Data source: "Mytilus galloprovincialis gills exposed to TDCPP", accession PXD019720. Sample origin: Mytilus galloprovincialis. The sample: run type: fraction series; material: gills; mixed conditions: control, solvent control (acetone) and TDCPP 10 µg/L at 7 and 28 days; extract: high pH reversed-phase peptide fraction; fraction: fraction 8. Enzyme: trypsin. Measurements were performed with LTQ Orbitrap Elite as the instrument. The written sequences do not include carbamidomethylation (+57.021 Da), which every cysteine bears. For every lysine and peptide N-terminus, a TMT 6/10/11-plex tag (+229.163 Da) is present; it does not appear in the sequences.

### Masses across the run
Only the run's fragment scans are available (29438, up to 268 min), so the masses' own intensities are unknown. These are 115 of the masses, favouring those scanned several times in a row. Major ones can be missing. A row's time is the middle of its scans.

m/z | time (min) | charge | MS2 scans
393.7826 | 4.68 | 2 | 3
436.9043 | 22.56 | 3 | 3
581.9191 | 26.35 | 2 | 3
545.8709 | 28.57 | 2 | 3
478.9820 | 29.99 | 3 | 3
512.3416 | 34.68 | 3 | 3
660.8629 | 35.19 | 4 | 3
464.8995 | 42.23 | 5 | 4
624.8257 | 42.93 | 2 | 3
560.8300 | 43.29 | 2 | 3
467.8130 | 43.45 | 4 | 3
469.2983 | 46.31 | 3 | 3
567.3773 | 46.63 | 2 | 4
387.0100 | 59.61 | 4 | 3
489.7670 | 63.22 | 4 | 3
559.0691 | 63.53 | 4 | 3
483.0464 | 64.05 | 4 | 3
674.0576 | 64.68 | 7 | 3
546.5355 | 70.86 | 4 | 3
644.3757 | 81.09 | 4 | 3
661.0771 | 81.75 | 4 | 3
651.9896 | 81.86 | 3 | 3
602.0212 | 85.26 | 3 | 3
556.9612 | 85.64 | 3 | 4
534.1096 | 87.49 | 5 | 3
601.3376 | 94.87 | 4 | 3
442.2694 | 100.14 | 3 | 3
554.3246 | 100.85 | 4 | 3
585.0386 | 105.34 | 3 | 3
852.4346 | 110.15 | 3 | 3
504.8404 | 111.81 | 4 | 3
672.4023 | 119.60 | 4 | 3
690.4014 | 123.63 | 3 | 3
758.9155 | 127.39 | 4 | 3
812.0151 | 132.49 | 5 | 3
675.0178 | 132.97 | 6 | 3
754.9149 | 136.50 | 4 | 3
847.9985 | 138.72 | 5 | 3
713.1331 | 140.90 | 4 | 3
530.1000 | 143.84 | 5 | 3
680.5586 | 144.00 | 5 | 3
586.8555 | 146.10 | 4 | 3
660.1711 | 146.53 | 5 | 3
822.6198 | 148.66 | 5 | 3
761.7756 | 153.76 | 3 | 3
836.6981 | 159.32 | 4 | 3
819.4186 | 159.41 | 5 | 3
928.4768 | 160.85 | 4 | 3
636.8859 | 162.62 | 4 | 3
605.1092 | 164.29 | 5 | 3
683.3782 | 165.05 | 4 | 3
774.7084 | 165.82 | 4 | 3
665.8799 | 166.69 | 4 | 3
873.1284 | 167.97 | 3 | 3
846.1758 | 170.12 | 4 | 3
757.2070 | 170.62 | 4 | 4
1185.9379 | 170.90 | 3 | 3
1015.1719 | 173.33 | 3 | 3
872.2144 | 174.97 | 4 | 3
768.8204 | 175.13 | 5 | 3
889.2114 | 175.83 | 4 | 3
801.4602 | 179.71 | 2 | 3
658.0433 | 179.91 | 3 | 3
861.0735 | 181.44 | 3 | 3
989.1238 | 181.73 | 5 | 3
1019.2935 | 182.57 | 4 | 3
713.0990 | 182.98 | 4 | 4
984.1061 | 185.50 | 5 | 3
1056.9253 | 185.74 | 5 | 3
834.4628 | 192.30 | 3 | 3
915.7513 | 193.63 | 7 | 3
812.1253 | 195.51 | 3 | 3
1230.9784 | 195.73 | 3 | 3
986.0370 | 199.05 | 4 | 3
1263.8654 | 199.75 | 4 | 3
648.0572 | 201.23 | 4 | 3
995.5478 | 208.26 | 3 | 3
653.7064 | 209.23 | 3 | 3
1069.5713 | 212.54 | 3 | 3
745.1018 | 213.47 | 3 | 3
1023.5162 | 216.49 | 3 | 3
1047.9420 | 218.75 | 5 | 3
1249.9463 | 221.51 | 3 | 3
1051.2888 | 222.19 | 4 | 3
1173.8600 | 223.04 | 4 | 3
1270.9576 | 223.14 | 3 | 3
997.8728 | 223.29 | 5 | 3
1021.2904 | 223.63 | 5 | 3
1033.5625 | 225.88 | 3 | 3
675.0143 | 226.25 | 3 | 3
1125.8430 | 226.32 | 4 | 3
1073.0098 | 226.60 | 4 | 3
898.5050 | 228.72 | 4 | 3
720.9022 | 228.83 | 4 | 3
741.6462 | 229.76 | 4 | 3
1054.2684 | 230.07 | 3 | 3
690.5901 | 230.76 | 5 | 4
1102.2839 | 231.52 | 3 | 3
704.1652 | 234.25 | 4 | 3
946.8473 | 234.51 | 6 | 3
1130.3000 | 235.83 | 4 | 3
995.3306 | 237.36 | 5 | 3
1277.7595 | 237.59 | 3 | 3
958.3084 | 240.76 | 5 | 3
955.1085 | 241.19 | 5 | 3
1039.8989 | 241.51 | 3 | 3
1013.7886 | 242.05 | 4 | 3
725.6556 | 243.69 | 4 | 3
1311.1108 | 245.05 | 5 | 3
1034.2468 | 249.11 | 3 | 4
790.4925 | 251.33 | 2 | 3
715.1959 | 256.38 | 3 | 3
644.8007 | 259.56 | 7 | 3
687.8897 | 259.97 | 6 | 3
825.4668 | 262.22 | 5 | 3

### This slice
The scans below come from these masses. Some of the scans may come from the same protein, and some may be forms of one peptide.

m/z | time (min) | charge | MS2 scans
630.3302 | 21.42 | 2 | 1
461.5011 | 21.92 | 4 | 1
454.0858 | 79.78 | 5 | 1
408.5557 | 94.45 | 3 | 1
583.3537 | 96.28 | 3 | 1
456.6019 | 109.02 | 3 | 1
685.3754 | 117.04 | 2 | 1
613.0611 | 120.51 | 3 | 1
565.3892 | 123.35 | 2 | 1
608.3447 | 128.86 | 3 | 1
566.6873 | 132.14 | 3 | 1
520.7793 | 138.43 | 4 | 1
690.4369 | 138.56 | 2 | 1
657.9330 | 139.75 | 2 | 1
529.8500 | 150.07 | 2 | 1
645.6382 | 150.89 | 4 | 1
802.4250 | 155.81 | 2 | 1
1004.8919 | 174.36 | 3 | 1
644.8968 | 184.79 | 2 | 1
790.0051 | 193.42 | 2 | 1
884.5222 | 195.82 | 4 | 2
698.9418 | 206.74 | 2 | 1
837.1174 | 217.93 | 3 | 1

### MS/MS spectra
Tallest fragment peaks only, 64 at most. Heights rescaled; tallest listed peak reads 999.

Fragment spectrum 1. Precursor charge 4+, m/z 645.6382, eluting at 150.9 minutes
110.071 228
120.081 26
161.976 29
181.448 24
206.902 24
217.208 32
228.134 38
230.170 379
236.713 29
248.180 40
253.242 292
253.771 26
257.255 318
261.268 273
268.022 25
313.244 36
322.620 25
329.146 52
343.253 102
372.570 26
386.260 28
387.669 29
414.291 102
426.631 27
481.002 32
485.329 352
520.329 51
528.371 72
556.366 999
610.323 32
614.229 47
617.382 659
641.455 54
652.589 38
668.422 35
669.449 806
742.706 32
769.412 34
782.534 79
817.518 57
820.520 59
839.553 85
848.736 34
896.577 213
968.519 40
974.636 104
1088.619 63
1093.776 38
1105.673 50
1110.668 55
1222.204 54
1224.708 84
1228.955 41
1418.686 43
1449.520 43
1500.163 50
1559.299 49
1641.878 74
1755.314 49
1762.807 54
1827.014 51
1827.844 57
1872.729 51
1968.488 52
Peptide call: LAAAILGGVDNIHMKPGSK
Match confidence: 99%
Alternatives: nothing close
Protein: rRNA 2'-O-methyltransferase fibrillarin (MGAL_10B073723, A0A8B6ENU1)
Peak annotations:
110.071 228 imm. H
120.081 26 unassigned
161.976 29 unassigned
181.448 24 unassigned
206.902 24 unassigned
217.208 32 unassigned
228.134 38 int(NI)
230.170 379 tag ion
236.713 29 unassigned
248.180 40 unassigned
253.242 292 unassigned
253.771 26 unassigned
257.255 318 unassigned
261.268 273 unassigned
268.022 25 unassigned
313.244 36 unassigned
322.620 25 unassigned
329.146 52 int(VDN)
343.253 102 b1
372.570 26 unassigned
386.260 28 unassigned
387.669 29 unassigned
414.291 102 b2
426.631 27 unassigned
481.002 32 unassigned
485.329 352 b3
520.329 51 y3
528.371 72 a4
556.366 999 b4
610.323 32 unassigned
614.229 47 unassigned
617.382 659 y4
641.455 54 a5
652.589 38 unassigned
668.422 35 unassigned
669.449 806 b5
742.706 32 unassigned
769.412 34 unassigned
782.534 79 b6
817.518 57 unassigned
820.520 59 unassigned
839.553 85 b7
848.736 34 unassigned
896.577 213 b8
968.519 40 unassigned
974.636 104 y5
1088.619 63 unassigned
1093.776 38 unassigned
1105.673 50 y6
1110.668 55 b10
1222.204 54 unassigned
1224.708 84 b11
1228.955 41 unassigned
1418.686 43 unassigned
1449.520 43 unassigned
1500.163 50 unassigned
1559.299 49 unassigned
1641.878 74 unassigned
1755.314 49 unassigned
1762.807 54 unassigned
1827.014 51 unassigned
1827.844 57 unassigned
1872.729 51 unassigned
1968.488 52 unassigned

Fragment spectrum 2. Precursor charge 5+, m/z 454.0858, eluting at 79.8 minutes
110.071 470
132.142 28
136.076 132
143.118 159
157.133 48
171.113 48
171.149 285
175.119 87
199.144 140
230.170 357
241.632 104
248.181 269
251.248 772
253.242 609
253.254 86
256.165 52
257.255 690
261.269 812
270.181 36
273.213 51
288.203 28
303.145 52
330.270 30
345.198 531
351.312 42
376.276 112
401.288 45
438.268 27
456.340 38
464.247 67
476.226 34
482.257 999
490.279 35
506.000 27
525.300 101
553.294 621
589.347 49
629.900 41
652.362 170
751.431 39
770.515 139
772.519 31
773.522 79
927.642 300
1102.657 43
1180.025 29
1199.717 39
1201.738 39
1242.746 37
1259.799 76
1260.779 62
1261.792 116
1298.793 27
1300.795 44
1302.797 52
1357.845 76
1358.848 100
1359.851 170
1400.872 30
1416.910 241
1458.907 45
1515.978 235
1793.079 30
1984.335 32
Peptide call: DHAVVVGIYRPPKK
Match confidence: 99%
Alternatives: nothing close
Protein: rRNA 2'-O-methyltransferase fibrillarin (MGAL_10B073723, A0A8B6ENU1)
Peak annotations:
110.071 470 imm. H
132.142 28 unassigned
136.076 132 imm. Y
143.118 159 unassigned
157.133 48 unassigned
171.113 48 unassigned
171.149 285 unassigned
175.119 87 unassigned
199.144 140 unassigned
230.170 357 tag ion
241.632 104 b2++
248.181 269 unassigned
251.248 772 unassigned
253.242 609 unassigned
253.254 86 unassigned
256.165 52 int(VVG)
257.255 690 unassigned
261.269 812 unassigned
270.181 36 int(AVV)
273.213 51 unassigned
288.203 28 unassigned
303.145 52 unassigned
330.270 30 unassigned
345.198 531 b1
351.312 42 unassigned
376.276 112 y1
401.288 45 unassigned
438.268 27 unassigned
456.340 38 unassigned
464.247 67 b2-H2O
476.226 34 unassigned
482.257 999 b2
490.279 35 int(GIYR)
506.000 27 y9+++
525.300 101 a3
553.294 621 b3
589.347 49 unassigned
629.900 41 unassigned
652.362 170 b4
751.431 39 b5
770.515 139 unassigned
772.519 31 unassigned
773.522 79 unassigned
927.642 300 y4
1102.657 43 unassigned
1180.025 29 unassigned
1199.717 39 unassigned
1201.738 39 unassigned
1242.746 37 unassigned
1259.799 76 unassigned
1260.779 62 unassigned
1261.792 116 unassigned
1298.793 27 unassigned
1300.795 44 unassigned
1302.797 52 unassigned
1357.845 76 unassigned
1358.848 100 unassigned
1359.851 170 unassigned
1400.872 30 unassigned
1416.910 241 y8
1458.907 45 unassigned
1515.978 235 y9
1793.079 30 unassigned
1984.335 32 unassigned

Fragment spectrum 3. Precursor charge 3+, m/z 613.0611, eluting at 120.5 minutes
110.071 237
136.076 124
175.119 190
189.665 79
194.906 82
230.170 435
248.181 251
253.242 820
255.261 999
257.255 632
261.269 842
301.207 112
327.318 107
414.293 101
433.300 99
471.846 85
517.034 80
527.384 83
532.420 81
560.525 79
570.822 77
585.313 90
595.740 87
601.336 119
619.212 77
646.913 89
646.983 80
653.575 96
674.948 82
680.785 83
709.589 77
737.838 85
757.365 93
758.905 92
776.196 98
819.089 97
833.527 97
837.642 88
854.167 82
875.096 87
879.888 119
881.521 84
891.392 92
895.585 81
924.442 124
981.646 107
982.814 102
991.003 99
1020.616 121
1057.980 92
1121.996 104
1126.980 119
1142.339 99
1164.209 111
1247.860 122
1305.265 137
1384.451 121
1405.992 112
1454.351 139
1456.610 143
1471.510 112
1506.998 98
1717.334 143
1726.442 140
Peptide call: AIPKVGLVPVTER
Match confidence: 30%
Alternatives: nothing close
Protein: Protein TBATA (MGAL_10B048686, A0A8B6BVV3), if the peptide is right
Peak annotations:
110.071 237 unassigned
136.076 124 unassigned
175.119 190 y1
189.665 79 unassigned
194.906 82 unassigned
230.170 435 tag ion
248.181 251 unassigned
253.242 820 unassigned
255.261 999 unassigned
257.255 632 unassigned
261.269 842 unassigned
301.207 112 b1
327.318 107 unassigned
414.293 101 b2
433.300 99 unassigned
471.846 85 unassigned
517.034 80 unassigned
527.384 83 unassigned
532.420 81 unassigned
560.525 79 unassigned
570.822 77 unassigned
585.313 90 unassigned
595.740 87 unassigned
601.336 119 y5
619.212 77 unassigned
646.913 89 unassigned
646.983 80 unassigned
653.575 96 unassigned
674.948 82 unassigned
680.785 83 unassigned
709.589 77 unassigned
737.838 85 unassigned
757.365 93 unassigned
758.905 92 unassigned
776.196 98 unassigned
819.089 97 unassigned
833.527 97 unassigned
837.642 88 unassigned
854.167 82 unassigned
875.096 87 unassigned
879.888 119 unassigned
881.521 84 unassigned
891.392 92 unassigned
895.585 81 unassigned
924.442 124 unassigned
981.646 107 unassigned
982.814 102 unassigned
991.003 99 unassigned
1020.616 121 unassigned
1057.980 92 unassigned
1121.996 104 unassigned
1126.980 119 unassigned
1142.339 99 unassigned
1164.209 111 unassigned
1247.860 122 unassigned
1305.265 137 unassigned
1384.451 121 unassigned
1405.992 112 unassigned
1454.351 139 unassigned
1456.610 143 unassigned
1471.510 112 unassigned
1506.998 98 unassigned
1717.334 143 unassigned
1726.442 140 unassigned

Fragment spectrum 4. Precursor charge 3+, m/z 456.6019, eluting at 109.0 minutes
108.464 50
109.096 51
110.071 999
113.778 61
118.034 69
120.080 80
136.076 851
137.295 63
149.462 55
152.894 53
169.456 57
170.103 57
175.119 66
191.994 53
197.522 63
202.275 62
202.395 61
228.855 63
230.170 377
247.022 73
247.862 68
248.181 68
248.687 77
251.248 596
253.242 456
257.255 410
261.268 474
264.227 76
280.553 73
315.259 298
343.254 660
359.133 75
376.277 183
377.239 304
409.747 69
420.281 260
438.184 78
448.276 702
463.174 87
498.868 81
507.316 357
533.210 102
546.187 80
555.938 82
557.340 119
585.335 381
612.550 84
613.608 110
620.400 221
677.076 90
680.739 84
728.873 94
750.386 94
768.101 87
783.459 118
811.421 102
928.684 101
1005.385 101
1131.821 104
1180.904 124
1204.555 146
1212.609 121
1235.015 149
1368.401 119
Peptide call: FAHYLMK
Match confidence: 90%
Alternatives: nothing close
Protein: Uncharacterized protein (MGAL_10B005756, A0A8B6H8R6)
Peak annotations:
108.464 50 unassigned
109.096 51 unassigned
110.071 999 imm. H
113.778 61 unassigned
118.034 69 unassigned
120.080 80 imm. F
136.076 851 imm. Y
137.295 63 unassigned
149.462 55 unassigned
152.894 53 unassigned
169.456 57 unassigned
170.103 57 unassigned
175.119 66 unassigned
191.994 53 unassigned
197.522 63 unassigned
202.275 62 unassigned
202.395 61 unassigned
228.855 63 unassigned
230.170 377 tag ion
247.022 73 unassigned
247.862 68 unassigned
248.181 68 unassigned
248.687 77 unassigned
251.248 596 unassigned
253.242 456 unassigned
257.255 410 unassigned
261.268 474 unassigned
264.227 76 unassigned
280.553 73 unassigned
315.259 298 unassigned
343.254 660 unassigned
359.133 75 unassigned
376.277 183 y1
377.239 304 b1
409.747 69 unassigned
420.281 260 a2
438.184 78 unassigned
448.276 702 b2
463.174 87 unassigned
498.868 81 unassigned
507.316 357 y2
533.210 102 unassigned
546.187 80 unassigned
555.938 82 unassigned
557.340 119 a3
585.335 381 b3
612.550 84 unassigned
613.608 110 unassigned
620.400 221 y3
677.076 90 unassigned
680.739 84 unassigned
728.873 94 unassigned
750.386 94 unassigned
768.101 87 unassigned
783.459 118 y4
811.421 102 unassigned
928.684 101 unassigned
1005.385 101 unassigned
1131.821 104 unassigned
1180.904 124 unassigned
1204.555 146 unassigned
1212.609 121 unassigned
1235.015 149 unassigned
1368.401 119 unassigned

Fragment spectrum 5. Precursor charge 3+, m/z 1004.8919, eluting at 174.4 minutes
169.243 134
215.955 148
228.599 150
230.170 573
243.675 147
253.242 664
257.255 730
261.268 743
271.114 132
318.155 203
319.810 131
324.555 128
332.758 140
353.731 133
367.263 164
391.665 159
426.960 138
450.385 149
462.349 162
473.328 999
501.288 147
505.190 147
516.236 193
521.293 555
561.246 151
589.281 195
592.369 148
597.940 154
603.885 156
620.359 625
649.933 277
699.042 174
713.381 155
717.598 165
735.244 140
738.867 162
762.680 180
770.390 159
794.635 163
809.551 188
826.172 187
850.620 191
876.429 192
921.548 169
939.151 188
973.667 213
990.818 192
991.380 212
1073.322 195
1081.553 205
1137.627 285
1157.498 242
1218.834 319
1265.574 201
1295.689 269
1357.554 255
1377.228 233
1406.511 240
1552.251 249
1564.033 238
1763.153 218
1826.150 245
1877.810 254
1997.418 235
Peptide call: SGFVPSNYITMKPNPWYVPK
Match confidence: 90%
Alternatives: nothing close
Protein: Growth factor receptor-binding protein 2 (MGAL_10B069296, A0A8B6FJI3)
Peak annotations:
169.243 134 unassigned
215.955 148 unassigned
228.599 150 unassigned
230.170 573 tag ion
243.675 147 unassigned
253.242 664 unassigned
257.255 730 unassigned
261.268 743 unassigned
271.114 132 unassigned
318.155 203 unassigned
319.810 131 unassigned
324.555 128 unassigned
332.758 140 unassigned
353.731 133 unassigned
367.263 164 unassigned
391.665 159 unassigned
426.960 138 unassigned
450.385 149 unassigned
462.349 162 unassigned
473.328 999 y2
501.288 147 y6-NH3++
505.190 147 unassigned
516.236 193 unassigned
521.293 555 b3
561.246 151 unassigned
589.281 195 unassigned
592.369 148 a4
597.940 154 unassigned
603.885 156 unassigned
620.359 625 b4
649.933 277 unassigned
699.042 174 unassigned
713.381 155 unassigned
717.598 165 unassigned
735.244 140 unassigned
738.867 162 unassigned
762.680 180 unassigned
770.390 159 unassigned
794.635 163 unassigned
809.551 188 unassigned
826.172 187 unassigned
850.620 191 unassigned
876.429 192 unassigned
921.548 169 y5
939.151 188 unassigned
973.667 213 unassigned
990.818 192 unassigned
991.380 212 unassigned
1073.322 195 unassigned
1081.553 205 b8
1137.627 285 unassigned
1157.498 242 unassigned
1218.834 319 unassigned
1265.574 201 unassigned
1295.689 269 b10
1357.554 255 unassigned
1377.228 233 unassigned
1406.511 240 unassigned
1552.251 249 unassigned
1564.033 238 unassigned
1763.153 218 unassigned
1826.150 245 unassigned
1877.810 254 unassigned
1997.418 235 unassigned

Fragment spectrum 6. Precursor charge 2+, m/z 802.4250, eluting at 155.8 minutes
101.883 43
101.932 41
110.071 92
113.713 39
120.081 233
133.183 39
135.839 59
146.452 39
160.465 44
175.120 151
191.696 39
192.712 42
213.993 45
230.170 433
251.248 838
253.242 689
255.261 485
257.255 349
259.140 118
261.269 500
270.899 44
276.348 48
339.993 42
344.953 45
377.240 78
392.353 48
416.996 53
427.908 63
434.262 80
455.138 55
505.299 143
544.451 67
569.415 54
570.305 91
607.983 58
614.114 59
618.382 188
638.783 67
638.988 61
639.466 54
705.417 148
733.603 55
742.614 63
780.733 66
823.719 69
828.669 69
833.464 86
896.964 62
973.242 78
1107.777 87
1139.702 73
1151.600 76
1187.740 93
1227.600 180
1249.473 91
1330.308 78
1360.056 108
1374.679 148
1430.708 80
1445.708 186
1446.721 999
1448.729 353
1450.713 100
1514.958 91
Peptide call: FGALSQNSFFTR
Match confidence: 99%
Alternatives: nothing close
Protein: Protein TBATA (MGAL_10B048686, A0A8B6BVV3)
Peak annotations:
101.883 43 unassigned
101.932 41 unassigned
110.071 92 unassigned
113.713 39 unassigned
120.081 233 imm. F
133.183 39 unassigned
135.839 59 unassigned
146.452 39 unassigned
160.465 44 unassigned
175.120 151 y1
191.696 39 unassigned
192.712 42 unassigned
213.993 45 unassigned
230.170 433 tag ion
251.248 838 unassigned
253.242 689 unassigned
255.261 485 unassigned
257.255 349 unassigned
259.140 118 y2-NH3
261.269 500 unassigned
270.899 44 unassigned
276.348 48 unassigned
339.993 42 unassigned
344.953 45 unassigned
377.240 78 b1
392.353 48 unassigned
416.996 53 unassigned
427.908 63 unassigned
434.262 80 b2
455.138 55 unassigned
505.299 143 b3
544.451 67 unassigned
569.415 54 unassigned
570.305 91 y4
607.983 58 unassigned
614.114 59 unassigned
618.382 188 b4
638.783 67 unassigned
638.988 61 unassigned
639.466 54 unassigned
705.417 148 b5
733.603 55 unassigned
742.614 63 unassigned
780.733 66 unassigned
823.719 69 unassigned
828.669 69 unassigned
833.464 86 unassigned
896.964 62 unassigned
973.242 78 unassigned
1107.777 87 unassigned
1139.702 73 unassigned
1151.600 76 unassigned
1187.740 93 unassigned
1227.600 180 unassigned
1249.473 91 unassigned
1330.308 78 unassigned
1360.056 108 unassigned
1374.679 148 unassigned
1430.708 80 unassigned
1445.708 186 unassigned
1446.721 999 unassigned
1448.729 353 unassigned
1450.713 100 unassigned
1514.958 91 unassigned

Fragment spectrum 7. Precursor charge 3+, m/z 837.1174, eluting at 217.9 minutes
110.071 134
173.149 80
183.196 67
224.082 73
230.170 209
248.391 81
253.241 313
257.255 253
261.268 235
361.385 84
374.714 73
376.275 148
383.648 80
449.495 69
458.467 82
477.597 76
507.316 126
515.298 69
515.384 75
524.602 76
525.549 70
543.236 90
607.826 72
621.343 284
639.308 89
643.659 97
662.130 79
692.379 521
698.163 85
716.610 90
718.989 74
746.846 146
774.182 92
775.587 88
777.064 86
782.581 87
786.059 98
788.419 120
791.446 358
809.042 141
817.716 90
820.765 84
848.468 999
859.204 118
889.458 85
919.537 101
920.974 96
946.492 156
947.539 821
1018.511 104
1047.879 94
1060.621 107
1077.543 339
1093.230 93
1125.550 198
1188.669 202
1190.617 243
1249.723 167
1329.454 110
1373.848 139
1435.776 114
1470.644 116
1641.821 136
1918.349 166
Peptide call: DLYAVGVLQMIMGTGSHMK
Match confidence: 99%
Alternatives: nothing close
Protein: a variant or close relative of Ubiquinol-cytochrome c reductase core subunit 2 (MGAL_10B022994, A0A8B6BL03)
Peak annotations:
110.071 134 imm. H
173.149 80 unassigned
183.196 67 unassigned
224.082 73 unassigned
230.170 209 tag ion
248.391 81 unassigned
253.241 313 unassigned
257.255 253 unassigned
261.268 235 unassigned
361.385 84 unassigned
374.714 73 unassigned
376.275 148 y1
383.648 80 unassigned
449.495 69 unassigned
458.467 82 unassigned
477.597 76 unassigned
507.316 126 y2
515.298 69 unassigned
515.384 75 unassigned
524.602 76 unassigned
525.549 70 unassigned
543.236 90 unassigned
607.826 72 unassigned
621.343 284 b3
639.308 89 unassigned
643.659 97 unassigned
662.130 79 unassigned
692.379 521 b4
698.163 85 unassigned
716.610 90 unassigned
718.989 74 unassigned
746.846 146 unassigned
774.182 92 unassigned
775.587 88 unassigned
777.064 86 unassigned
782.581 87 unassigned
786.059 98 unassigned
788.419 120 y5
791.446 358 b5
809.042 141 unassigned
817.716 90 unassigned
820.765 84 unassigned
848.468 999 b6
859.204 118 unassigned
889.458 85 unassigned
919.537 101 a7
920.974 96 unassigned
946.492 156 y7
947.539 821 b7
1018.511 104 unassigned
1047.879 94 unassigned
1060.621 107 b8
1077.543 339 y8
1093.230 93 unassigned
1125.550 198 unassigned
1188.669 202 b9
1190.617 243 y9
1249.723 167 unassigned
1329.454 110 unassigned
1373.848 139 unassigned
1435.776 114 unassigned
1470.644 116 unassigned
1641.821 136 unassigned
1918.349 166 unassigned

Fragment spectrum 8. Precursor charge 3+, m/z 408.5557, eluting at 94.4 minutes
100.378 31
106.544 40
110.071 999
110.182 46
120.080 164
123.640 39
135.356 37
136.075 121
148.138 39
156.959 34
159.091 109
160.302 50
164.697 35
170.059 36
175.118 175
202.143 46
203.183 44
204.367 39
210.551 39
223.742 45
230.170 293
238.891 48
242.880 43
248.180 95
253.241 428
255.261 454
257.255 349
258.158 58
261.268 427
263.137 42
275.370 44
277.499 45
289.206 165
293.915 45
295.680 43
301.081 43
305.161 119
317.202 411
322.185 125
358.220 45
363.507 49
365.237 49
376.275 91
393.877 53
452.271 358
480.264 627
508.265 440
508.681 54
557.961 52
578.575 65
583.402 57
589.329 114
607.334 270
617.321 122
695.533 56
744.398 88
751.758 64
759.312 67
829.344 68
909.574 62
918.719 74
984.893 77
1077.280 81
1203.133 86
Peptide call: SYHVWFR
Match confidence: 99%
Alternatives: nothing close
Protein: Poly [ADP-ribose] polymerase (MGAL_10B064142, A0A8B6HEG2)
Peak annotations:
100.378 31 unassigned
106.544 40 unassigned
110.071 999 imm. H
110.182 46 unassigned
120.080 164 imm. F
123.640 39 unassigned
135.356 37 unassigned
136.075 121 imm. Y
148.138 39 unassigned
156.959 34 unassigned
159.091 109 imm. W
160.302 50 unassigned
164.697 35 unassigned
170.059 36 unassigned
175.118 175 y1
202.143 46 unassigned
203.183 44 unassigned
204.367 39 unassigned
210.551 39 unassigned
223.742 45 unassigned
230.170 293 tag ion
238.891 48 unassigned
242.880 43 unassigned
248.180 95 unassigned
253.241 428 unassigned
255.261 454 unassigned
257.255 349 unassigned
258.158 58 unassigned
261.268 427 unassigned
263.137 42 unassigned
275.370 44 unassigned
277.499 45 unassigned
289.206 165 a1
293.915 45 unassigned
295.680 43 unassigned
301.081 43 unassigned
305.161 119 y2-NH3
317.202 411 b1
322.185 125 y2
358.220 45 unassigned
363.507 49 unassigned
365.237 49 unassigned
376.275 91 unassigned
393.877 53 unassigned
452.271 358 a2
480.264 627 b2
508.265 440 y3
508.681 54 unassigned
557.961 52 unassigned
578.575 65 unassigned
583.402 57 unassigned
589.329 114 a3
607.334 270 y4
617.321 122 b3
695.533 56 unassigned
744.398 88 y5
751.758 64 unassigned
759.312 67 unassigned
829.344 68 unassigned
909.574 62 unassigned
918.719 74 unassigned
984.893 77 unassigned
1077.280 81 unassigned
1203.133 86 unassigned

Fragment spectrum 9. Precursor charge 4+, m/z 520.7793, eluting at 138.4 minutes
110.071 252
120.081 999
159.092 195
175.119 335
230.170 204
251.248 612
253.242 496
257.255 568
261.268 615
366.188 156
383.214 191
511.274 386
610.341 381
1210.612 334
Peptide call: RTFMGSVSDFIVQHAR
Match confidence: 90%
Alternatives: nothing close
Protein: UspA domain-containing protein (MGAL_10B067044, A0A8B6GA85)
Peak annotations:
110.071 252 imm. H
120.081 999 imm. F
159.092 195 unassigned
175.119 335 y1
230.170 204 tag ion
251.248 612 unassigned
253.242 496 unassigned
257.255 568 unassigned
261.268 615 unassigned
366.188 156 y3-NH3
383.214 191 y3
511.274 386 y4
610.341 381 y5
1210.612 334 b9

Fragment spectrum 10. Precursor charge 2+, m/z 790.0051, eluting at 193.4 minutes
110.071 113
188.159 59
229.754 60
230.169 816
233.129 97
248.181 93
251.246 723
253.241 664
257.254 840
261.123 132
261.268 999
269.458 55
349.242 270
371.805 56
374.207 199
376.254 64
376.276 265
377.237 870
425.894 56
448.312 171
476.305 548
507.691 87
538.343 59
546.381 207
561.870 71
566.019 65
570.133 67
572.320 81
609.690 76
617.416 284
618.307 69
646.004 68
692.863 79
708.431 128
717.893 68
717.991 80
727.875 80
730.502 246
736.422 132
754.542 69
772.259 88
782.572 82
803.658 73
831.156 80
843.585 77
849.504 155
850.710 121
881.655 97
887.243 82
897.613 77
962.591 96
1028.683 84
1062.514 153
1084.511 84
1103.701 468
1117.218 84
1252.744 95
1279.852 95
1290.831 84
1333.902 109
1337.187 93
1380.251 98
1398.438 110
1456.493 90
Peptide call: FVPYLIAGIK
Match confidence: 99%
Alternatives: nothing close
Protein: IMP dehydrogenase (MGAL_10B030370, A0A8B6DU64)
Peak annotations:
110.071 113 unassigned
188.159 59 unassigned
229.754 60 unassigned
230.169 816 tag ion
233.129 97 unassigned
248.181 93 unassigned
251.246 723 unassigned
253.241 664 unassigned
257.254 840 unassigned
261.123 132 unassigned
261.268 999 unassigned
269.458 55 unassigned
349.242 270 a1
371.805 56 unassigned
374.207 199 int(PYL)
376.254 64 unassigned
376.276 265 y1
377.237 870 b1
425.894 56 unassigned
448.312 171 a2
476.305 548 b2
507.691 87 unassigned
538.343 59 unassigned
546.381 207 y3
561.870 71 unassigned
566.019 65 unassigned
570.133 67 unassigned
572.320 81 unassigned
609.690 76 unassigned
617.416 284 y4
618.307 69 unassigned
646.004 68 unassigned
692.863 79 unassigned
708.431 128 a4
717.893 68 unassigned
717.991 80 unassigned
727.875 80 unassigned
730.502 246 y5
736.422 132 b4
754.542 69 unassigned
772.259 88 unassigned
782.572 82 unassigned
803.658 73 unassigned
831.156 80 unassigned
843.585 77 y6
849.504 155 b5
850.710 121 unassigned
881.655 97 unassigned
887.243 82 unassigned
897.613 77 unassigned
962.591 96 b6
1028.683 84 unassigned
1062.514 153 unassigned
1084.511 84 unassigned
1103.701 468 y8
1117.218 84 unassigned
1252.744 95 unassigned
1279.852 95 unassigned
1290.831 84 unassigned
1333.902 109 unassigned
1337.187 93 unassigned
1380.251 98 unassigned
1398.438 110 unassigned
1456.493 90 unassigned

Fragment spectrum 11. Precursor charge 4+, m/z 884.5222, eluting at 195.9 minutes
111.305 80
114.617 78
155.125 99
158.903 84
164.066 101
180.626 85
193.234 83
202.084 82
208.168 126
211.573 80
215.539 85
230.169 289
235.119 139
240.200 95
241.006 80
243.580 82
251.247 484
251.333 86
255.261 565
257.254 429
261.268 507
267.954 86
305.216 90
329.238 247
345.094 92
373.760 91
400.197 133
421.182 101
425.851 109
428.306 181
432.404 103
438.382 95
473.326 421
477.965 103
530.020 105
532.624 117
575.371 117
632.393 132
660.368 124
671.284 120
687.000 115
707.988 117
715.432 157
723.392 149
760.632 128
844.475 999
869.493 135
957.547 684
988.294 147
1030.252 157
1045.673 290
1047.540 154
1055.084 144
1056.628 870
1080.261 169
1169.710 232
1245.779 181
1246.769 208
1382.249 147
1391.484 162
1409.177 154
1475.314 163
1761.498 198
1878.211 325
Peptide call: VVFGPDLVILGPHENFNVLSLSAGKPK
Match confidence: 90%
Alternatives: nothing close
Protein: Major vault protein (MGAL_10B015705, A0A8B6H5L2)
Peak annotations:
111.305 80 unassigned
114.617 78 unassigned
155.125 99 unassigned
158.903 84 unassigned
164.066 101 unassigned
180.626 85 unassigned
193.234 83 unassigned
202.084 82 unassigned
208.168 126 unassigned
211.573 80 unassigned
215.539 85 unassigned
230.169 289 tag ion
235.119 139 unassigned
240.200 95 unassigned
241.006 80 unassigned
243.580 82 unassigned
251.247 484 unassigned
251.333 86 unassigned
255.261 565 unassigned
257.254 429 unassigned
261.268 507 unassigned
267.954 86 unassigned
305.216 90 unassigned
329.238 247 b1
345.094 92 unassigned
373.760 91 unassigned
400.197 133 unassigned
421.182 101 int(GPHE)
425.851 109 unassigned
428.306 181 b2
432.404 103 unassigned
438.382 95 unassigned
473.326 421 y2
477.965 103 unassigned
530.020 105 unassigned
532.624 117 unassigned
575.371 117 b3
632.393 132 b4
660.368 124 unassigned
671.284 120 unassigned
687.000 115 unassigned
707.988 117 unassigned
715.432 157 unassigned
723.392 149 unassigned
760.632 128 unassigned
844.475 999 b6
869.493 135 unassigned
957.547 684 b7
988.294 147 unassigned
1030.252 157 unassigned
1045.673 290 y6
1047.540 154 unassigned
1055.084 144 unassigned
1056.628 870 b8
1080.261 169 unassigned
1169.710 232 b9
1245.779 181 y8
1246.769 208 unassigned
1382.249 147 unassigned
1391.484 162 unassigned
1409.177 154 unassigned
1475.314 163 unassigned
1761.498 198 unassigned
1878.211 325 unassigned

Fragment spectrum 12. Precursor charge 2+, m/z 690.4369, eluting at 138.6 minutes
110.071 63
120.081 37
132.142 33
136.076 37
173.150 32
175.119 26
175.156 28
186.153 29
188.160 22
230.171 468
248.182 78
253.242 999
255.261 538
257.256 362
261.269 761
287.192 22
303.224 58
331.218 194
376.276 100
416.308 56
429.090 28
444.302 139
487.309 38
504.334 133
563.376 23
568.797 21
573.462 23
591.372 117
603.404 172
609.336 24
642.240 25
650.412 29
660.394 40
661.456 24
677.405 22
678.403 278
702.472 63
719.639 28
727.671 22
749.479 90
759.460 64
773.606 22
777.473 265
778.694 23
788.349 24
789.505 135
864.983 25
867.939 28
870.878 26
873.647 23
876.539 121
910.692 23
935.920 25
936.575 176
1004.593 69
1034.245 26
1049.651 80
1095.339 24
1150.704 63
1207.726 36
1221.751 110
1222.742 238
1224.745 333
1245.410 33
Peptide call: TLFSVVQK
Match confidence: 99%
Alternatives: nothing close
Protein: Tryptophan 2,3-dioxygenase (MGAL_10B076364, A0A8B6BQB2)
Peak annotations:
110.071 63 unassigned
120.081 37 imm. F
132.142 33 unassigned
136.076 37 unassigned
173.150 32 unassigned
175.119 26 unassigned
175.156 28 unassigned
186.153 29 unassigned
188.160 22 unassigned
230.171 468 tag ion
248.182 78 unassigned
253.242 999 unassigned
255.261 538 unassigned
257.256 362 unassigned
261.269 761 unassigned
287.192 22 unassigned
303.224 58 a1
331.218 194 b1
376.276 100 y1
416.308 56 a2
429.090 28 unassigned
444.302 139 b2
487.309 38 y2-NH3
504.334 133 y2
563.376 23 a3
568.797 21 unassigned
573.462 23 unassigned
591.372 117 b3
603.404 172 y3
609.336 24 unassigned
642.240 25 unassigned
650.412 29 a4
660.394 40 b4-H2O
661.456 24 unassigned
677.405 22 unassigned
678.403 278 b4
702.472 63 y4
719.639 28 unassigned
727.671 22 unassigned
749.479 90 a5
759.460 64 b5-H2O
773.606 22 unassigned
777.473 265 b5
778.694 23 unassigned
788.349 24 unassigned
789.505 135 y5
864.983 25 unassigned
867.939 28 unassigned
870.878 26 unassigned
873.647 23 unassigned
876.539 121 b6
910.692 23 unassigned
935.920 25 unassigned
936.575 176 y6
1004.593 69 b7
1034.245 26 unassigned
1049.651 80 y7
1095.339 24 unassigned
1150.704 63 unassigned
1207.726 36 unassigned
1221.751 110 unassigned
1222.742 238 unassigned
1224.745 333 unassigned
1245.410 33 unassigned

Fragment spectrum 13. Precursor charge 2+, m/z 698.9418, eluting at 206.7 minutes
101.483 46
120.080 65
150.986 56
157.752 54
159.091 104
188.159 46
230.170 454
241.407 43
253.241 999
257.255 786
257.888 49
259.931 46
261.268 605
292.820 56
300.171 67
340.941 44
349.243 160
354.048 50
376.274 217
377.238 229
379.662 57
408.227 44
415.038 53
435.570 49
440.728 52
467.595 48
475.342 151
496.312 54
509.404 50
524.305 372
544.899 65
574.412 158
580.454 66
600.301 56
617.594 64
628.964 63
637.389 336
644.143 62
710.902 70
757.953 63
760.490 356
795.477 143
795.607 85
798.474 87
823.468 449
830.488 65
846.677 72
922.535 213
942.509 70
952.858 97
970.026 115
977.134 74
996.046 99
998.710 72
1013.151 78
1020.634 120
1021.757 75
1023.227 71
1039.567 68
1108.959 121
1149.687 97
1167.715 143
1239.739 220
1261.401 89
Peptide call: FFLWVVK
Match confidence: 99%
Alternatives: nothing close
Protein: Growth factor receptor-binding protein 2 (MGAL_10B069296, A0A8B6FJI3)
Peak annotations:
101.483 46 unassigned
120.080 65 imm. F
150.986 56 unassigned
157.752 54 unassigned
159.091 104 imm. W
188.159 46 unassigned
230.170 454 tag ion
241.407 43 unassigned
253.241 999 unassigned
257.255 786 unassigned
257.888 49 unassigned
259.931 46 unassigned
261.268 605 unassigned
292.820 56 unassigned
300.171 67 unassigned
340.941 44 unassigned
349.243 160 a1
354.048 50 unassigned
376.274 217 y1
377.238 229 b1
379.662 57 unassigned
408.227 44 unassigned
415.038 53 unassigned
435.570 49 unassigned
440.728 52 unassigned
467.595 48 unassigned
475.342 151 y2
496.312 54 a2
509.404 50 unassigned
524.305 372 b2
544.899 65 unassigned
574.412 158 y3
580.454 66 unassigned
600.301 56 unassigned
617.594 64 unassigned
628.964 63 unassigned
637.389 336 b3
644.143 62 unassigned
710.902 70 unassigned
757.953 63 unassigned
760.490 356 y4
795.477 143 a4
795.607 85 unassigned
798.474 87 unassigned
823.468 449 b4
830.488 65 unassigned
846.677 72 unassigned
922.535 213 b5
942.509 70 unassigned
952.858 97 unassigned
970.026 115 unassigned
977.134 74 unassigned
996.046 99 unassigned
998.710 72 unassigned
1013.151 78 unassigned
1020.634 120 y6
1021.757 75 unassigned
1023.227 71 unassigned
1039.567 68 unassigned
1108.959 121 unassigned
1149.687 97 unassigned
1167.715 143 unassigned
1239.739 220 unassigned
1261.401 89 unassigned

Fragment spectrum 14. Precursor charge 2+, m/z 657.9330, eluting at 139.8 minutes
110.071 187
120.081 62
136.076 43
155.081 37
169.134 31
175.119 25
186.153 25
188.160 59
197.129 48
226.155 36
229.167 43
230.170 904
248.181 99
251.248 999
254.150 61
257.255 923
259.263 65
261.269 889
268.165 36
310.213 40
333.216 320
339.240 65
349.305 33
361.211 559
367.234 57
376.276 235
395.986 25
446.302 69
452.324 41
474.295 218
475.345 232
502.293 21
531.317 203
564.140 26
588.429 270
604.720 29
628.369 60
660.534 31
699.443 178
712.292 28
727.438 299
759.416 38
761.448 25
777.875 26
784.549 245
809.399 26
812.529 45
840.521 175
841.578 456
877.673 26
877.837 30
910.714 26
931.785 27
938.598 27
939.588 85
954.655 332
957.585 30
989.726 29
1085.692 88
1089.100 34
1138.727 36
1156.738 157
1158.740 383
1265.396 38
Peptide call: MIGPVLVK
Match confidence: 99%
Alternatives: nothing close
Protein: Prefoldin 6 subunit (AM593_07439, A0A3R5Q1M5)
Peak annotations:
110.071 187 unassigned
120.081 62 unassigned
136.076 43 unassigned
155.081 37 unassigned
169.134 31 unassigned
175.119 25 unassigned
186.153 25 unassigned
188.160 59 unassigned
197.129 48 unassigned
226.155 36 unassigned
229.167 43 unassigned
230.170 904 tag ion
248.181 99 unassigned
251.248 999 unassigned
254.150 61 int(GPV)
257.255 923 unassigned
259.263 65 unassigned
261.269 889 unassigned
268.165 36 int(IGP)
310.213 40 int(PVL)
333.216 320 a1
339.240 65 unassigned
349.305 33 unassigned
361.211 559 b1
367.234 57 int(IGPV)
376.276 235 y1
395.986 25 unassigned
446.302 69 a2
452.324 41 unassigned
474.295 218 b2
475.345 232 y2
502.293 21 unassigned
531.317 203 b3
564.140 26 unassigned
588.429 270 y3
604.720 29 unassigned
628.369 60 b4
660.534 31 unassigned
699.443 178 a5
712.292 28 unassigned
727.438 299 b5
759.416 38 unassigned
761.448 25 unassigned
777.875 26 unassigned
784.549 245 y5
809.399 26 unassigned
812.529 45 a6
840.521 175 b6
841.578 456 y6
877.673 26 unassigned
877.837 30 unassigned
910.714 26 unassigned
931.785 27 unassigned
938.598 27 unassigned
939.588 85 b7
954.655 332 y7
957.585 30 unassigned
989.726 29 unassigned
1085.692 88 unassigned
1089.100 34 unassigned
1138.727 36 unassigned
1156.738 157 unassigned
1158.740 383 unassigned
1265.396 38 unassigned

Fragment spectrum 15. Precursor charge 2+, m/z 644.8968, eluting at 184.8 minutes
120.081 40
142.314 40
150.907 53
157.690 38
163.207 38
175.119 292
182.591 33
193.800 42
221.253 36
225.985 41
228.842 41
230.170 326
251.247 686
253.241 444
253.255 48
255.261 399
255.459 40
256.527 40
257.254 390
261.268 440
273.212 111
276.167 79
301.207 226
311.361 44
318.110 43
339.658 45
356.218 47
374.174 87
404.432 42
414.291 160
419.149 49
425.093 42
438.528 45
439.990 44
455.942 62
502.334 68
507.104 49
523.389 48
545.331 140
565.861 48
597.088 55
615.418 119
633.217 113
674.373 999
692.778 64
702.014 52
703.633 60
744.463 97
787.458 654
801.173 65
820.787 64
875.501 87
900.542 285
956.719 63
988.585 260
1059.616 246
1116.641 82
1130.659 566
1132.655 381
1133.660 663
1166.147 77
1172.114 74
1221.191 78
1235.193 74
Peptide call: ALMEILLTR
Match confidence: 99%
Alternatives: nothing close
Protein: Annexin (MGAL_10B023205, A0A8B6D3G0)
Peak annotations:
120.081 40 unassigned
142.314 40 unassigned
150.907 53 unassigned
157.690 38 unassigned
163.207 38 unassigned
175.119 292 y1
182.591 33 unassigned
193.800 42 unassigned
221.253 36 unassigned
225.985 41 unassigned
228.842 41 unassigned
230.170 326 tag ion
251.247 686 unassigned
253.241 444 unassigned
253.255 48 unassigned
255.261 399 unassigned
255.459 40 unassigned
256.527 40 unassigned
257.254 390 unassigned
261.268 440 unassigned
273.212 111 a1
276.167 79 y2
301.207 226 b1
311.361 44 unassigned
318.110 43 unassigned
339.658 45 unassigned
356.218 47 int(EIL)
374.174 87 int(LME)
404.432 42 unassigned
414.291 160 b2
419.149 49 unassigned
425.093 42 unassigned
438.528 45 unassigned
439.990 44 unassigned
455.942 62 unassigned
502.334 68 y4
507.104 49 unassigned
523.389 48 unassigned
545.331 140 b3
565.861 48 unassigned
597.088 55 unassigned
615.418 119 y5
633.217 113 unassigned
674.373 999 b4
692.778 64 unassigned
702.014 52 unassigned
703.633 60 unassigned
744.463 97 y6
787.458 654 b5
801.173 65 unassigned
820.787 64 unassigned
875.501 87 y7
900.542 285 b6
956.719 63 unassigned
988.585 260 y8
1059.616 246 unassigned
1116.641 82 unassigned
1130.659 566 unassigned
1132.655 381 unassigned
1133.660 663 unassigned
1166.147 77 unassigned
1172.114 74 unassigned
1221.191 78 unassigned
1235.193 74 unassigned

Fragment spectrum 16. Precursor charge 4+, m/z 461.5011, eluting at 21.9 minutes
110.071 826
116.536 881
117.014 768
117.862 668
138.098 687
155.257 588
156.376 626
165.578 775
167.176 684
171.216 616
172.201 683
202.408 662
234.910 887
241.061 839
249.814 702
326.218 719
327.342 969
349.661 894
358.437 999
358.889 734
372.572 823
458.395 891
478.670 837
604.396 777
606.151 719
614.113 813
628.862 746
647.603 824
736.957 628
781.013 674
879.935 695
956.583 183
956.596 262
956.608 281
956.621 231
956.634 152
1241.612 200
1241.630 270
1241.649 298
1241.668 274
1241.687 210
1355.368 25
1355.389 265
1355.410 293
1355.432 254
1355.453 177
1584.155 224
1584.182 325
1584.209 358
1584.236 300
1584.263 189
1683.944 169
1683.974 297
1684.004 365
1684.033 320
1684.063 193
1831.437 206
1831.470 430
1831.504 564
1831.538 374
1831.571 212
Peptide call: no confident match

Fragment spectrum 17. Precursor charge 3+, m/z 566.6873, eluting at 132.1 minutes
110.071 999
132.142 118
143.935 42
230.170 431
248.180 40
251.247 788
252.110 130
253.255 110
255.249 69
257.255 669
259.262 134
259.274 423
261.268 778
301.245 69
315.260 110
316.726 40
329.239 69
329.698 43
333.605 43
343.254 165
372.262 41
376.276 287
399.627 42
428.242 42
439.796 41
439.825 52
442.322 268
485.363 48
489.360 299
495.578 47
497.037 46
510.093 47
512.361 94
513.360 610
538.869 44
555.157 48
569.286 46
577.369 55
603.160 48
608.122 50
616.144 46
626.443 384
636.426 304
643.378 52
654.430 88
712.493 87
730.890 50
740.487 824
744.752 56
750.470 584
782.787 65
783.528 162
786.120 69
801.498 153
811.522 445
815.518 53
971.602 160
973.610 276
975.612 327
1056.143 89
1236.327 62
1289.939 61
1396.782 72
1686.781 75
Peptide call: IVAINAHNFLK
Match confidence: 99%
Alternatives: nothing close
Protein: rRNA 2'-O-methyltransferase fibrillarin (MGAL_10B073723, A0A8B6ENU1)
Peak annotations:
110.071 999 imm. H
132.142 118 unassigned
143.935 42 unassigned
230.170 431 tag ion
248.180 40 unassigned
251.247 788 unassigned
252.110 130 int(HN)
253.255 110 unassigned
255.249 69 unassigned
257.255 669 unassigned
259.262 134 unassigned
259.274 423 unassigned
261.268 778 unassigned
301.245 69 unassigned
315.260 110 a1
316.726 40 unassigned
329.239 69 unassigned
329.698 43 unassigned
333.605 43 unassigned
343.254 165 b1
372.262 41 unassigned
376.276 287 y1
399.627 42 unassigned
428.242 42 unassigned
439.796 41 unassigned
439.825 52 unassigned
442.322 268 b2
485.363 48 a3
489.360 299 y2
495.578 47 unassigned
497.037 46 unassigned
510.093 47 unassigned
512.361 94 unassigned
513.360 610 b3
538.869 44 unassigned
555.157 48 unassigned
569.286 46 unassigned
577.369 55 unassigned
603.160 48 unassigned
608.122 50 unassigned
616.144 46 unassigned
626.443 384 b4
636.426 304 y3
643.378 52 unassigned
654.430 88 unassigned
712.493 87 a5
730.890 50 unassigned
740.487 824 b5
744.752 56 unassigned
750.470 584 y4
782.787 65 unassigned
783.528 162 a6
786.120 69 unassigned
801.498 153 unassigned
811.522 445 b6
815.518 53 unassigned
971.602 160 unassigned
973.610 276 unassigned
975.612 327 unassigned
1056.143 89 unassigned
1236.327 62 unassigned
1289.939 61 unassigned
1396.782 72 unassigned
1686.781 75 unassigned

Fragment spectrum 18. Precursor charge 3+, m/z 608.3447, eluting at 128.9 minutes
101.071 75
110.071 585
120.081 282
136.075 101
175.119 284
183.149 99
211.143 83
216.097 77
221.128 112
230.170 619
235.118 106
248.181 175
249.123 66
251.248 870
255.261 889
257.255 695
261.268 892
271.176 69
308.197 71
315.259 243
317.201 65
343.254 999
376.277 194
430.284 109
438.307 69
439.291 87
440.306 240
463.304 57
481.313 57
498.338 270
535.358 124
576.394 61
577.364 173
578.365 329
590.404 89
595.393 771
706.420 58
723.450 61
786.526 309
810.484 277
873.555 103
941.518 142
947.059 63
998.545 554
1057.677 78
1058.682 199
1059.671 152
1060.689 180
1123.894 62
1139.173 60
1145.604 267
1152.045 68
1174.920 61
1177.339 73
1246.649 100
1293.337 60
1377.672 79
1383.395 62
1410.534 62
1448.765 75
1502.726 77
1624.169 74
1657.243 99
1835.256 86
Peptide call: IPHTFGMSQPPLIR
Match confidence: 99%
Alternatives: nothing close
Protein: Poly [ADP-ribose] polymerase (MGAL_10B064142, A0A8B6HEG2)
Peak annotations:
101.071 75 imm. Q
110.071 585 imm. H
120.081 282 imm. F
136.075 101 unassigned
175.119 284 y1
183.149 99 int(PL-CO)
211.143 83 int(PL)
216.097 77 int(SQ)
221.128 112 int(TF-CO)
230.170 619 tag ion
235.118 106 int(PH)
248.181 175 unassigned
249.123 66 int(TF)
251.248 870 unassigned
255.261 889 unassigned
257.255 695 unassigned
261.268 892 unassigned
271.176 69 y2-NH3
308.197 71 int(PPL)
315.259 243 a1
317.201 65 unassigned
343.254 999 b1
376.277 194 unassigned
430.284 109 unassigned
438.307 69 unassigned
439.291 87 unassigned
440.306 240 b2
463.304 57 unassigned
481.313 57 y4-NH3
498.338 270 y4
535.358 124 unassigned
576.394 61 unassigned
577.364 173 b3
578.365 329 y5-NH3
590.404 89 unassigned
595.393 771 y5
706.420 58 y6-NH3
723.450 61 y6
786.526 309 unassigned
810.484 277 y7
873.555 103 unassigned
941.518 142 y8
947.059 63 unassigned
998.545 554 y9
1057.677 78 unassigned
1058.682 199 unassigned
1059.671 152 unassigned
1060.689 180 unassigned
1123.894 62 unassigned
1139.173 60 unassigned
1145.604 267 y10
1152.045 68 unassigned
1174.920 61 unassigned
1177.339 73 unassigned
1246.649 100 y11
1293.337 60 unassigned
1377.672 79 unassigned
1383.395 62 unassigned
1410.534 62 unassigned
1448.765 75 unassigned
1502.726 77 unassigned
1624.169 74 unassigned
1657.243 99 unassigned
1835.256 86 unassigned

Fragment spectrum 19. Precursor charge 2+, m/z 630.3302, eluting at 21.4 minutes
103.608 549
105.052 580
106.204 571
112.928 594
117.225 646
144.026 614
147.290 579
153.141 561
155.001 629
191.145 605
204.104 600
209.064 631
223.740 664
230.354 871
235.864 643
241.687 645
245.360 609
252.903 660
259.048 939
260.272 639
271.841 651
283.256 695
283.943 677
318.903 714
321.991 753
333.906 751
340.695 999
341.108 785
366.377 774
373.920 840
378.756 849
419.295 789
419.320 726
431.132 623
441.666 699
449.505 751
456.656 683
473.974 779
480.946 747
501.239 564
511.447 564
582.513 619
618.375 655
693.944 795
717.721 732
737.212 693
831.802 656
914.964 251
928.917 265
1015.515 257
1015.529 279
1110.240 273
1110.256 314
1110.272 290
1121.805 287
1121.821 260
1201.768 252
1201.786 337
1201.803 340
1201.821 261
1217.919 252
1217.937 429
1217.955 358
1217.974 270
Peptide call: not identified

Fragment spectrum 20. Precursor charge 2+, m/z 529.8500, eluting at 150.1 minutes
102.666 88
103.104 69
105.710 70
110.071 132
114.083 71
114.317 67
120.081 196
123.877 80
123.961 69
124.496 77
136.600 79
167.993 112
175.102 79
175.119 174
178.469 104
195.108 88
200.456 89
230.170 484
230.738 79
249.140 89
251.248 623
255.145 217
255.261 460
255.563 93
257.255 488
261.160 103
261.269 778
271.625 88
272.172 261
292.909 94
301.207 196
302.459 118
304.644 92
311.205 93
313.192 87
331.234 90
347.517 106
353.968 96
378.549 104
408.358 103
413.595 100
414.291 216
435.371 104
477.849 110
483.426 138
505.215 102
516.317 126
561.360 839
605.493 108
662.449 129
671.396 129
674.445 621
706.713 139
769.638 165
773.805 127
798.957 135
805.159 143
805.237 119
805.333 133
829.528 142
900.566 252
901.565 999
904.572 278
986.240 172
Peptide call: ALFLIPR
Match confidence: 70%
Alternatives: nothing close
Protein: non-specific serine/threonine protein kinase (MGAL_10B019030, A0A8B6G2X9), if the peptide is right
Peak annotations:
102.666 88 unassigned
103.104 69 unassigned
105.710 70 unassigned
110.071 132 unassigned
114.083 71 unassigned
114.317 67 unassigned
120.081 196 imm. F
123.877 80 unassigned
123.961 69 unassigned
124.496 77 unassigned
136.600 79 unassigned
167.993 112 unassigned
175.102 79 unassigned
175.119 174 y1
178.469 104 unassigned
195.108 88 unassigned
200.456 89 unassigned
230.170 484 tag ion
230.738 79 unassigned
249.140 89 unassigned
251.248 623 unassigned
255.145 217 y2-NH3
255.261 460 unassigned
255.563 93 unassigned
257.255 488 unassigned
261.160 103 unassigned
261.269 778 unassigned
271.625 88 unassigned
272.172 261 y2
292.909 94 unassigned
301.207 196 b1
302.459 118 unassigned
304.644 92 unassigned
311.205 93 unassigned
313.192 87 unassigned
331.234 90 unassigned
347.517 106 unassigned
353.968 96 unassigned
378.549 104 unassigned
408.358 103 unassigned
413.595 100 unassigned
414.291 216 b2
435.371 104 unassigned
477.849 110 unassigned
483.426 138 unassigned
505.215 102 unassigned
516.317 126 unassigned
561.360 839 b3
605.493 108 unassigned
662.449 129 unassigned
671.396 129 unassigned
674.445 621 b4
706.713 139 unassigned
769.638 165 unassigned
773.805 127 unassigned
798.957 135 unassigned
805.159 143 unassigned
805.237 119 unassigned
805.333 133 unassigned
829.528 142 unassigned
900.566 252 unassigned
901.565 999 unassigned
904.572 278 unassigned
986.240 172 unassigned

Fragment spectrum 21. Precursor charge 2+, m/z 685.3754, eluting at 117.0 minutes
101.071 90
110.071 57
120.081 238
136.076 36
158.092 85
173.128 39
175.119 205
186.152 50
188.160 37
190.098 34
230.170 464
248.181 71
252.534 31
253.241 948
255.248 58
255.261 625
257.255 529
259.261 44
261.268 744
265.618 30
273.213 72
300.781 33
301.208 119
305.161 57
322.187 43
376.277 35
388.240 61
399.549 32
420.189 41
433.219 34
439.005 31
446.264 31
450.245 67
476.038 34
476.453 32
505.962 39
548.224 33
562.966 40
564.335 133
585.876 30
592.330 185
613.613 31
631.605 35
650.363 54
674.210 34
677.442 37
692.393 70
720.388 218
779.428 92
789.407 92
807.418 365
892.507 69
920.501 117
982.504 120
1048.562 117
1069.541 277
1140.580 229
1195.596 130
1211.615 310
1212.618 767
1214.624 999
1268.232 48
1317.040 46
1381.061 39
Peptide call: ASGFQSLQFR
Match confidence: 99%
Alternatives: nothing close
Protein: Tryptophan 2,3-dioxygenase (MGAL_10B076364, A0A8B6BQB2)
Peak annotations:
101.071 90 imm. Q
110.071 57 unassigned
120.081 238 imm. F
136.076 36 unassigned
158.092 85 y1-NH3
173.128 39 unassigned
175.119 205 y1
186.152 50 unassigned
188.160 37 unassigned
190.098 34 unassigned
230.170 464 tag ion
248.181 71 unassigned
252.534 31 unassigned
253.241 948 unassigned
255.248 58 unassigned
255.261 625 unassigned
257.255 529 unassigned
259.261 44 unassigned
261.268 744 unassigned
265.618 30 unassigned
273.213 72 a1
300.781 33 unassigned
301.208 119 b1
305.161 57 y2-NH3
322.187 43 y2
376.277 35 unassigned
388.240 61 b2
399.549 32 unassigned
420.189 41 int(SGFQ)
433.219 34 y3-NH3
439.005 31 unassigned
446.264 31 unassigned
450.245 67 y3
476.038 34 unassigned
476.453 32 unassigned
505.962 39 unassigned
548.224 33 unassigned
562.966 40 unassigned
564.335 133 a4
585.876 30 unassigned
592.330 185 b4
613.613 31 unassigned
631.605 35 unassigned
650.363 54 y5
674.210 34 unassigned
677.442 37 unassigned
692.393 70 a5
720.388 218 b5
779.428 92 a6
789.407 92 b6-H2O
807.418 365 b6
892.507 69 a7
920.501 117 b7
982.504 120 y8
1048.562 117 b8
1069.541 277 y9
1140.580 229 unassigned
1195.596 130 unassigned
1211.615 310 unassigned
1212.618 767 unassigned
1214.624 999 unassigned
1268.232 48 unassigned
1317.040 46 unassigned
1381.061 39 unassigned

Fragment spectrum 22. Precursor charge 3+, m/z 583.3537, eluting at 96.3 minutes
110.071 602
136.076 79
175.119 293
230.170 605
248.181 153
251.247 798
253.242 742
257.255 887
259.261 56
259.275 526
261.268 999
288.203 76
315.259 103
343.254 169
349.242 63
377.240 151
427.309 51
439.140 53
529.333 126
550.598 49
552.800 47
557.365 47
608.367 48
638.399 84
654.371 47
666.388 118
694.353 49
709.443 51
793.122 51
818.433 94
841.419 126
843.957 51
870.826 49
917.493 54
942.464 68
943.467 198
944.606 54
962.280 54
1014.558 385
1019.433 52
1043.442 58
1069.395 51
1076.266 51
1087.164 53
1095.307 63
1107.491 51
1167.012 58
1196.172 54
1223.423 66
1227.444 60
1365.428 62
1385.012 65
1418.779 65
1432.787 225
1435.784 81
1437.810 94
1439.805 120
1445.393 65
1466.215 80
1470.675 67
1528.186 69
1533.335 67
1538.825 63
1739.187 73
Peptide call: FKPVTNSVIER
Match confidence: 70%
Alternatives: nothing close
Protein: Chitinase domain-containing protein 1 (MGAL_10B044222, A0A8B6FD61), if the peptide is right
Peak annotations:
110.071 602 unassigned
136.076 79 unassigned
175.119 293 y1
230.170 605 tag ion
248.181 153 unassigned
251.247 798 unassigned
253.242 742 unassigned
257.255 887 unassigned
259.261 56 unassigned
259.275 526 unassigned
261.268 999 unassigned
288.203 76 unassigned
315.259 103 unassigned
343.254 169 unassigned
349.242 63 a1
377.240 151 b1
427.309 51 unassigned
439.140 53 unassigned
529.333 126 unassigned
550.598 49 unassigned
552.800 47 unassigned
557.365 47 unassigned
608.367 48 b7-NH3++
638.399 84 unassigned
654.371 47 unassigned
666.388 118 unassigned
694.353 49 unassigned
709.443 51 unassigned
793.122 51 unassigned
818.433 94 y7
841.419 126 unassigned
843.957 51 unassigned
870.826 49 unassigned
917.493 54 y8
942.464 68 unassigned
943.467 198 unassigned
944.606 54 unassigned
962.280 54 unassigned
1014.558 385 y9
1019.433 52 unassigned
1043.442 58 unassigned
1069.395 51 unassigned
1076.266 51 unassigned
1087.164 53 unassigned
1095.307 63 unassigned
1107.491 51 unassigned
1167.012 58 unassigned
1196.172 54 unassigned
1223.423 66 unassigned
1227.444 60 unassigned
1365.428 62 unassigned
1385.012 65 unassigned
1418.779 65 unassigned
1432.787 225 unassigned
1435.784 81 unassigned
1437.810 94 unassigned
1439.805 120 unassigned
1445.393 65 unassigned
1466.215 80 unassigned
1470.675 67 unassigned
1528.186 69 unassigned
1533.335 67 unassigned
1538.825 63 unassigned
1739.187 73 unassigned

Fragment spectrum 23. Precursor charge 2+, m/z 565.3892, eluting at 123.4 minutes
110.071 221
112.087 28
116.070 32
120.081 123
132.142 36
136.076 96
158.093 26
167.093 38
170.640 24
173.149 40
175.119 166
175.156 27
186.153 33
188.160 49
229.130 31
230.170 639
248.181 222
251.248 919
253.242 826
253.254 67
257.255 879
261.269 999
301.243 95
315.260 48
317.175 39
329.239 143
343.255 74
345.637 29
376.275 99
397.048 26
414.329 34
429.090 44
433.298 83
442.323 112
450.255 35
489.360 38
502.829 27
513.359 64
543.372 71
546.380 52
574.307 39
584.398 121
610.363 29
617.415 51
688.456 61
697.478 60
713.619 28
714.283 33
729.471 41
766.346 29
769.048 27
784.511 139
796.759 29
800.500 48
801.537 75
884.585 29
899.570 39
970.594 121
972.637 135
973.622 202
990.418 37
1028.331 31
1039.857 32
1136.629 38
Peptide call: VLAAIGK
Match confidence: 90%
Alternatives: nothing close
Protein: E3 ubiquitin-protein ligase (MGAL_10B001051, A0A8B6G4D2)
Peak annotations:
110.071 221 unassigned
112.087 28 unassigned
116.070 32 unassigned
120.081 123 unassigned
132.142 36 unassigned
136.076 96 unassigned
158.093 26 unassigned
167.093 38 unassigned
170.640 24 unassigned
173.149 40 unassigned
175.119 166 unassigned
175.156 27 unassigned
186.153 33 unassigned
188.160 49 unassigned
229.130 31 unassigned
230.170 639 tag ion
248.181 222 unassigned
251.248 919 unassigned
253.242 826 unassigned
253.254 67 unassigned
257.255 879 unassigned
261.269 999 unassigned
301.243 95 a1
315.260 48 unassigned
317.175 39 unassigned
329.239 143 b1
343.255 74 unassigned
345.637 29 unassigned
376.275 99 y1
397.048 26 unassigned
414.329 34 a2
429.090 44 unassigned
433.298 83 y2
442.323 112 b2
450.255 35 unassigned
489.360 38 unassigned
502.829 27 unassigned
513.359 64 b3
543.372 71 unassigned
546.380 52 y3
574.307 39 unassigned
584.398 121 b4
610.363 29 unassigned
617.415 51 y4
688.456 61 y5
697.478 60 b5
713.619 28 unassigned
714.283 33 unassigned
729.471 41 unassigned
766.346 29 unassigned
769.048 27 unassigned
784.511 139 y6-NH3
796.759 29 unassigned
800.500 48 unassigned
801.537 75 y6
884.585 29 unassigned
899.570 39 unassigned
970.594 121 unassigned
972.637 135 unassigned
973.622 202 unassigned
990.418 37 unassigned
1028.331 31 unassigned
1039.857 32 unassigned
1136.629 38 unassigned

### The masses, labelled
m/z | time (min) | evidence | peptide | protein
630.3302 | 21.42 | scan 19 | no label | -
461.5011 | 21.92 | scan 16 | no label | -
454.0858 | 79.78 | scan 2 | DHAVVVGIYRPPKK | rRNA 2'-O-methyltransferase fibrillarin (A0A8B6ENU1)
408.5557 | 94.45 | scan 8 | SYHVWFR | Poly [ADP-ribose] polymerase (A0A8B6HEG2)
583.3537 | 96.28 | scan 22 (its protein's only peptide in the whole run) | FKPVTNSVIER (uncertain) | Chitinase domain-containing protein 1 (A0A8B6FD61), if the peptide is right (rests on one peptide)
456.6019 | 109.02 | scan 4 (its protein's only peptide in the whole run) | FAHYLMK | Uncharacterized protein (A0A8B6H8R6) (rests on one peptide)
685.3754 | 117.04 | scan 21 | ASGFQSLQFR | Tryptophan 2,3-dioxygenase (A0A8B6BQB2)
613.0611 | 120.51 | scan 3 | AIPKVGLVPVTER (only a guess) | Protein TBATA (A0A8B6BVV3), if the peptide is right
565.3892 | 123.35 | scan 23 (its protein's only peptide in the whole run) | VLAAIGK | E3 ubiquitin-protein ligase (A0A8B6G4D2) (rests on one peptide)
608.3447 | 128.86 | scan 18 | IPHTFGMSQPPLIR | Poly [ADP-ribose] polymerase (A0A8B6HEG2)
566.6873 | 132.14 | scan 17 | IVAINAHNFLK | rRNA 2'-O-methyltransferase fibrillarin (A0A8B6ENU1)
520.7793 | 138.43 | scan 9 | RTFMGSVSDFIVQHAR | UspA domain-containing protein (A0A8B6GA85)
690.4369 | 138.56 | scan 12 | TLFSVVQK | Tryptophan 2,3-dioxygenase (A0A8B6BQB2)
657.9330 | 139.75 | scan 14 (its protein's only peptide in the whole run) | MIGPVLVK | Prefoldin 6 subunit (A0A3R5Q1M5) (rests on one peptide)
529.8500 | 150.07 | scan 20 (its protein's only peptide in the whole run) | ALFLIPR (uncertain) | non-specific serine/threonine protein kinase (A0A8B6G2X9), if the peptide is right (rests on one peptide)
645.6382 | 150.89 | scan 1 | LAAAILGGVDNIHMKPGSK | rRNA 2'-O-methyltransferase fibrillarin (A0A8B6ENU1)
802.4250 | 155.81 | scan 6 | FGALSQNSFFTR | Protein TBATA (A0A8B6BVV3)
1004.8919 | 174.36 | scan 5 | SGFVPSNYITMKPNPWYVPK | Growth factor receptor-binding protein 2 (A0A8B6FJI3)
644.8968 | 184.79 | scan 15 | ALMEILLTR | Annexin (A0A8B6D3G0)
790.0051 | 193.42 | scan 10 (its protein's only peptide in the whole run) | FVPYLIAGIK | IMP dehydrogenase (A0A8B6DU64) (rests on one peptide)
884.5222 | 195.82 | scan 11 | VVFGPDLVILGPHENFNVLSLSAGKPK | Major vault protein (A0A8B6H5L2)
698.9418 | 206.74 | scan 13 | FFLWVVK | Growth factor receptor-binding protein 2 (A0A8B6FJI3)
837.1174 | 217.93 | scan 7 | DLYAVGVLQMIMGTGSHMK | a variant or close relative of Ubiquinol-cytochrome c reductase core subunit 2 (A0A8B6BL03)

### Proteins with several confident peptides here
- Scans 1, 2 and 17: 3 peptides of rRNA 2'-O-methyltransferase fibrillarin (MGAL_10B073723, A0A8B6ENU1). These scans cover residues 139-157, 240-250 and 300-313 of its 313 residues.
- Scans 5 and 13: 2 peptides of Growth factor receptor-binding protein 2 (MGAL_10B069296, A0A8B6FJI3). These scans cover residues 45-64 and 124-130 of its 218 residues.
- Scans 8 and 18: 2 peptides of Poly [ADP-ribose] polymerase (MGAL_10B064142, A0A8B6HEG2). These scans cover residues 305-311 and 469-482 of its 745 residues.
- Scans 12 and 21: 2 peptides of Tryptophan 2,3-dioxygenase (MGAL_10B076364, A0A8B6BQB2). These scans cover residues 132-141 and 183-190 of its 345 residues.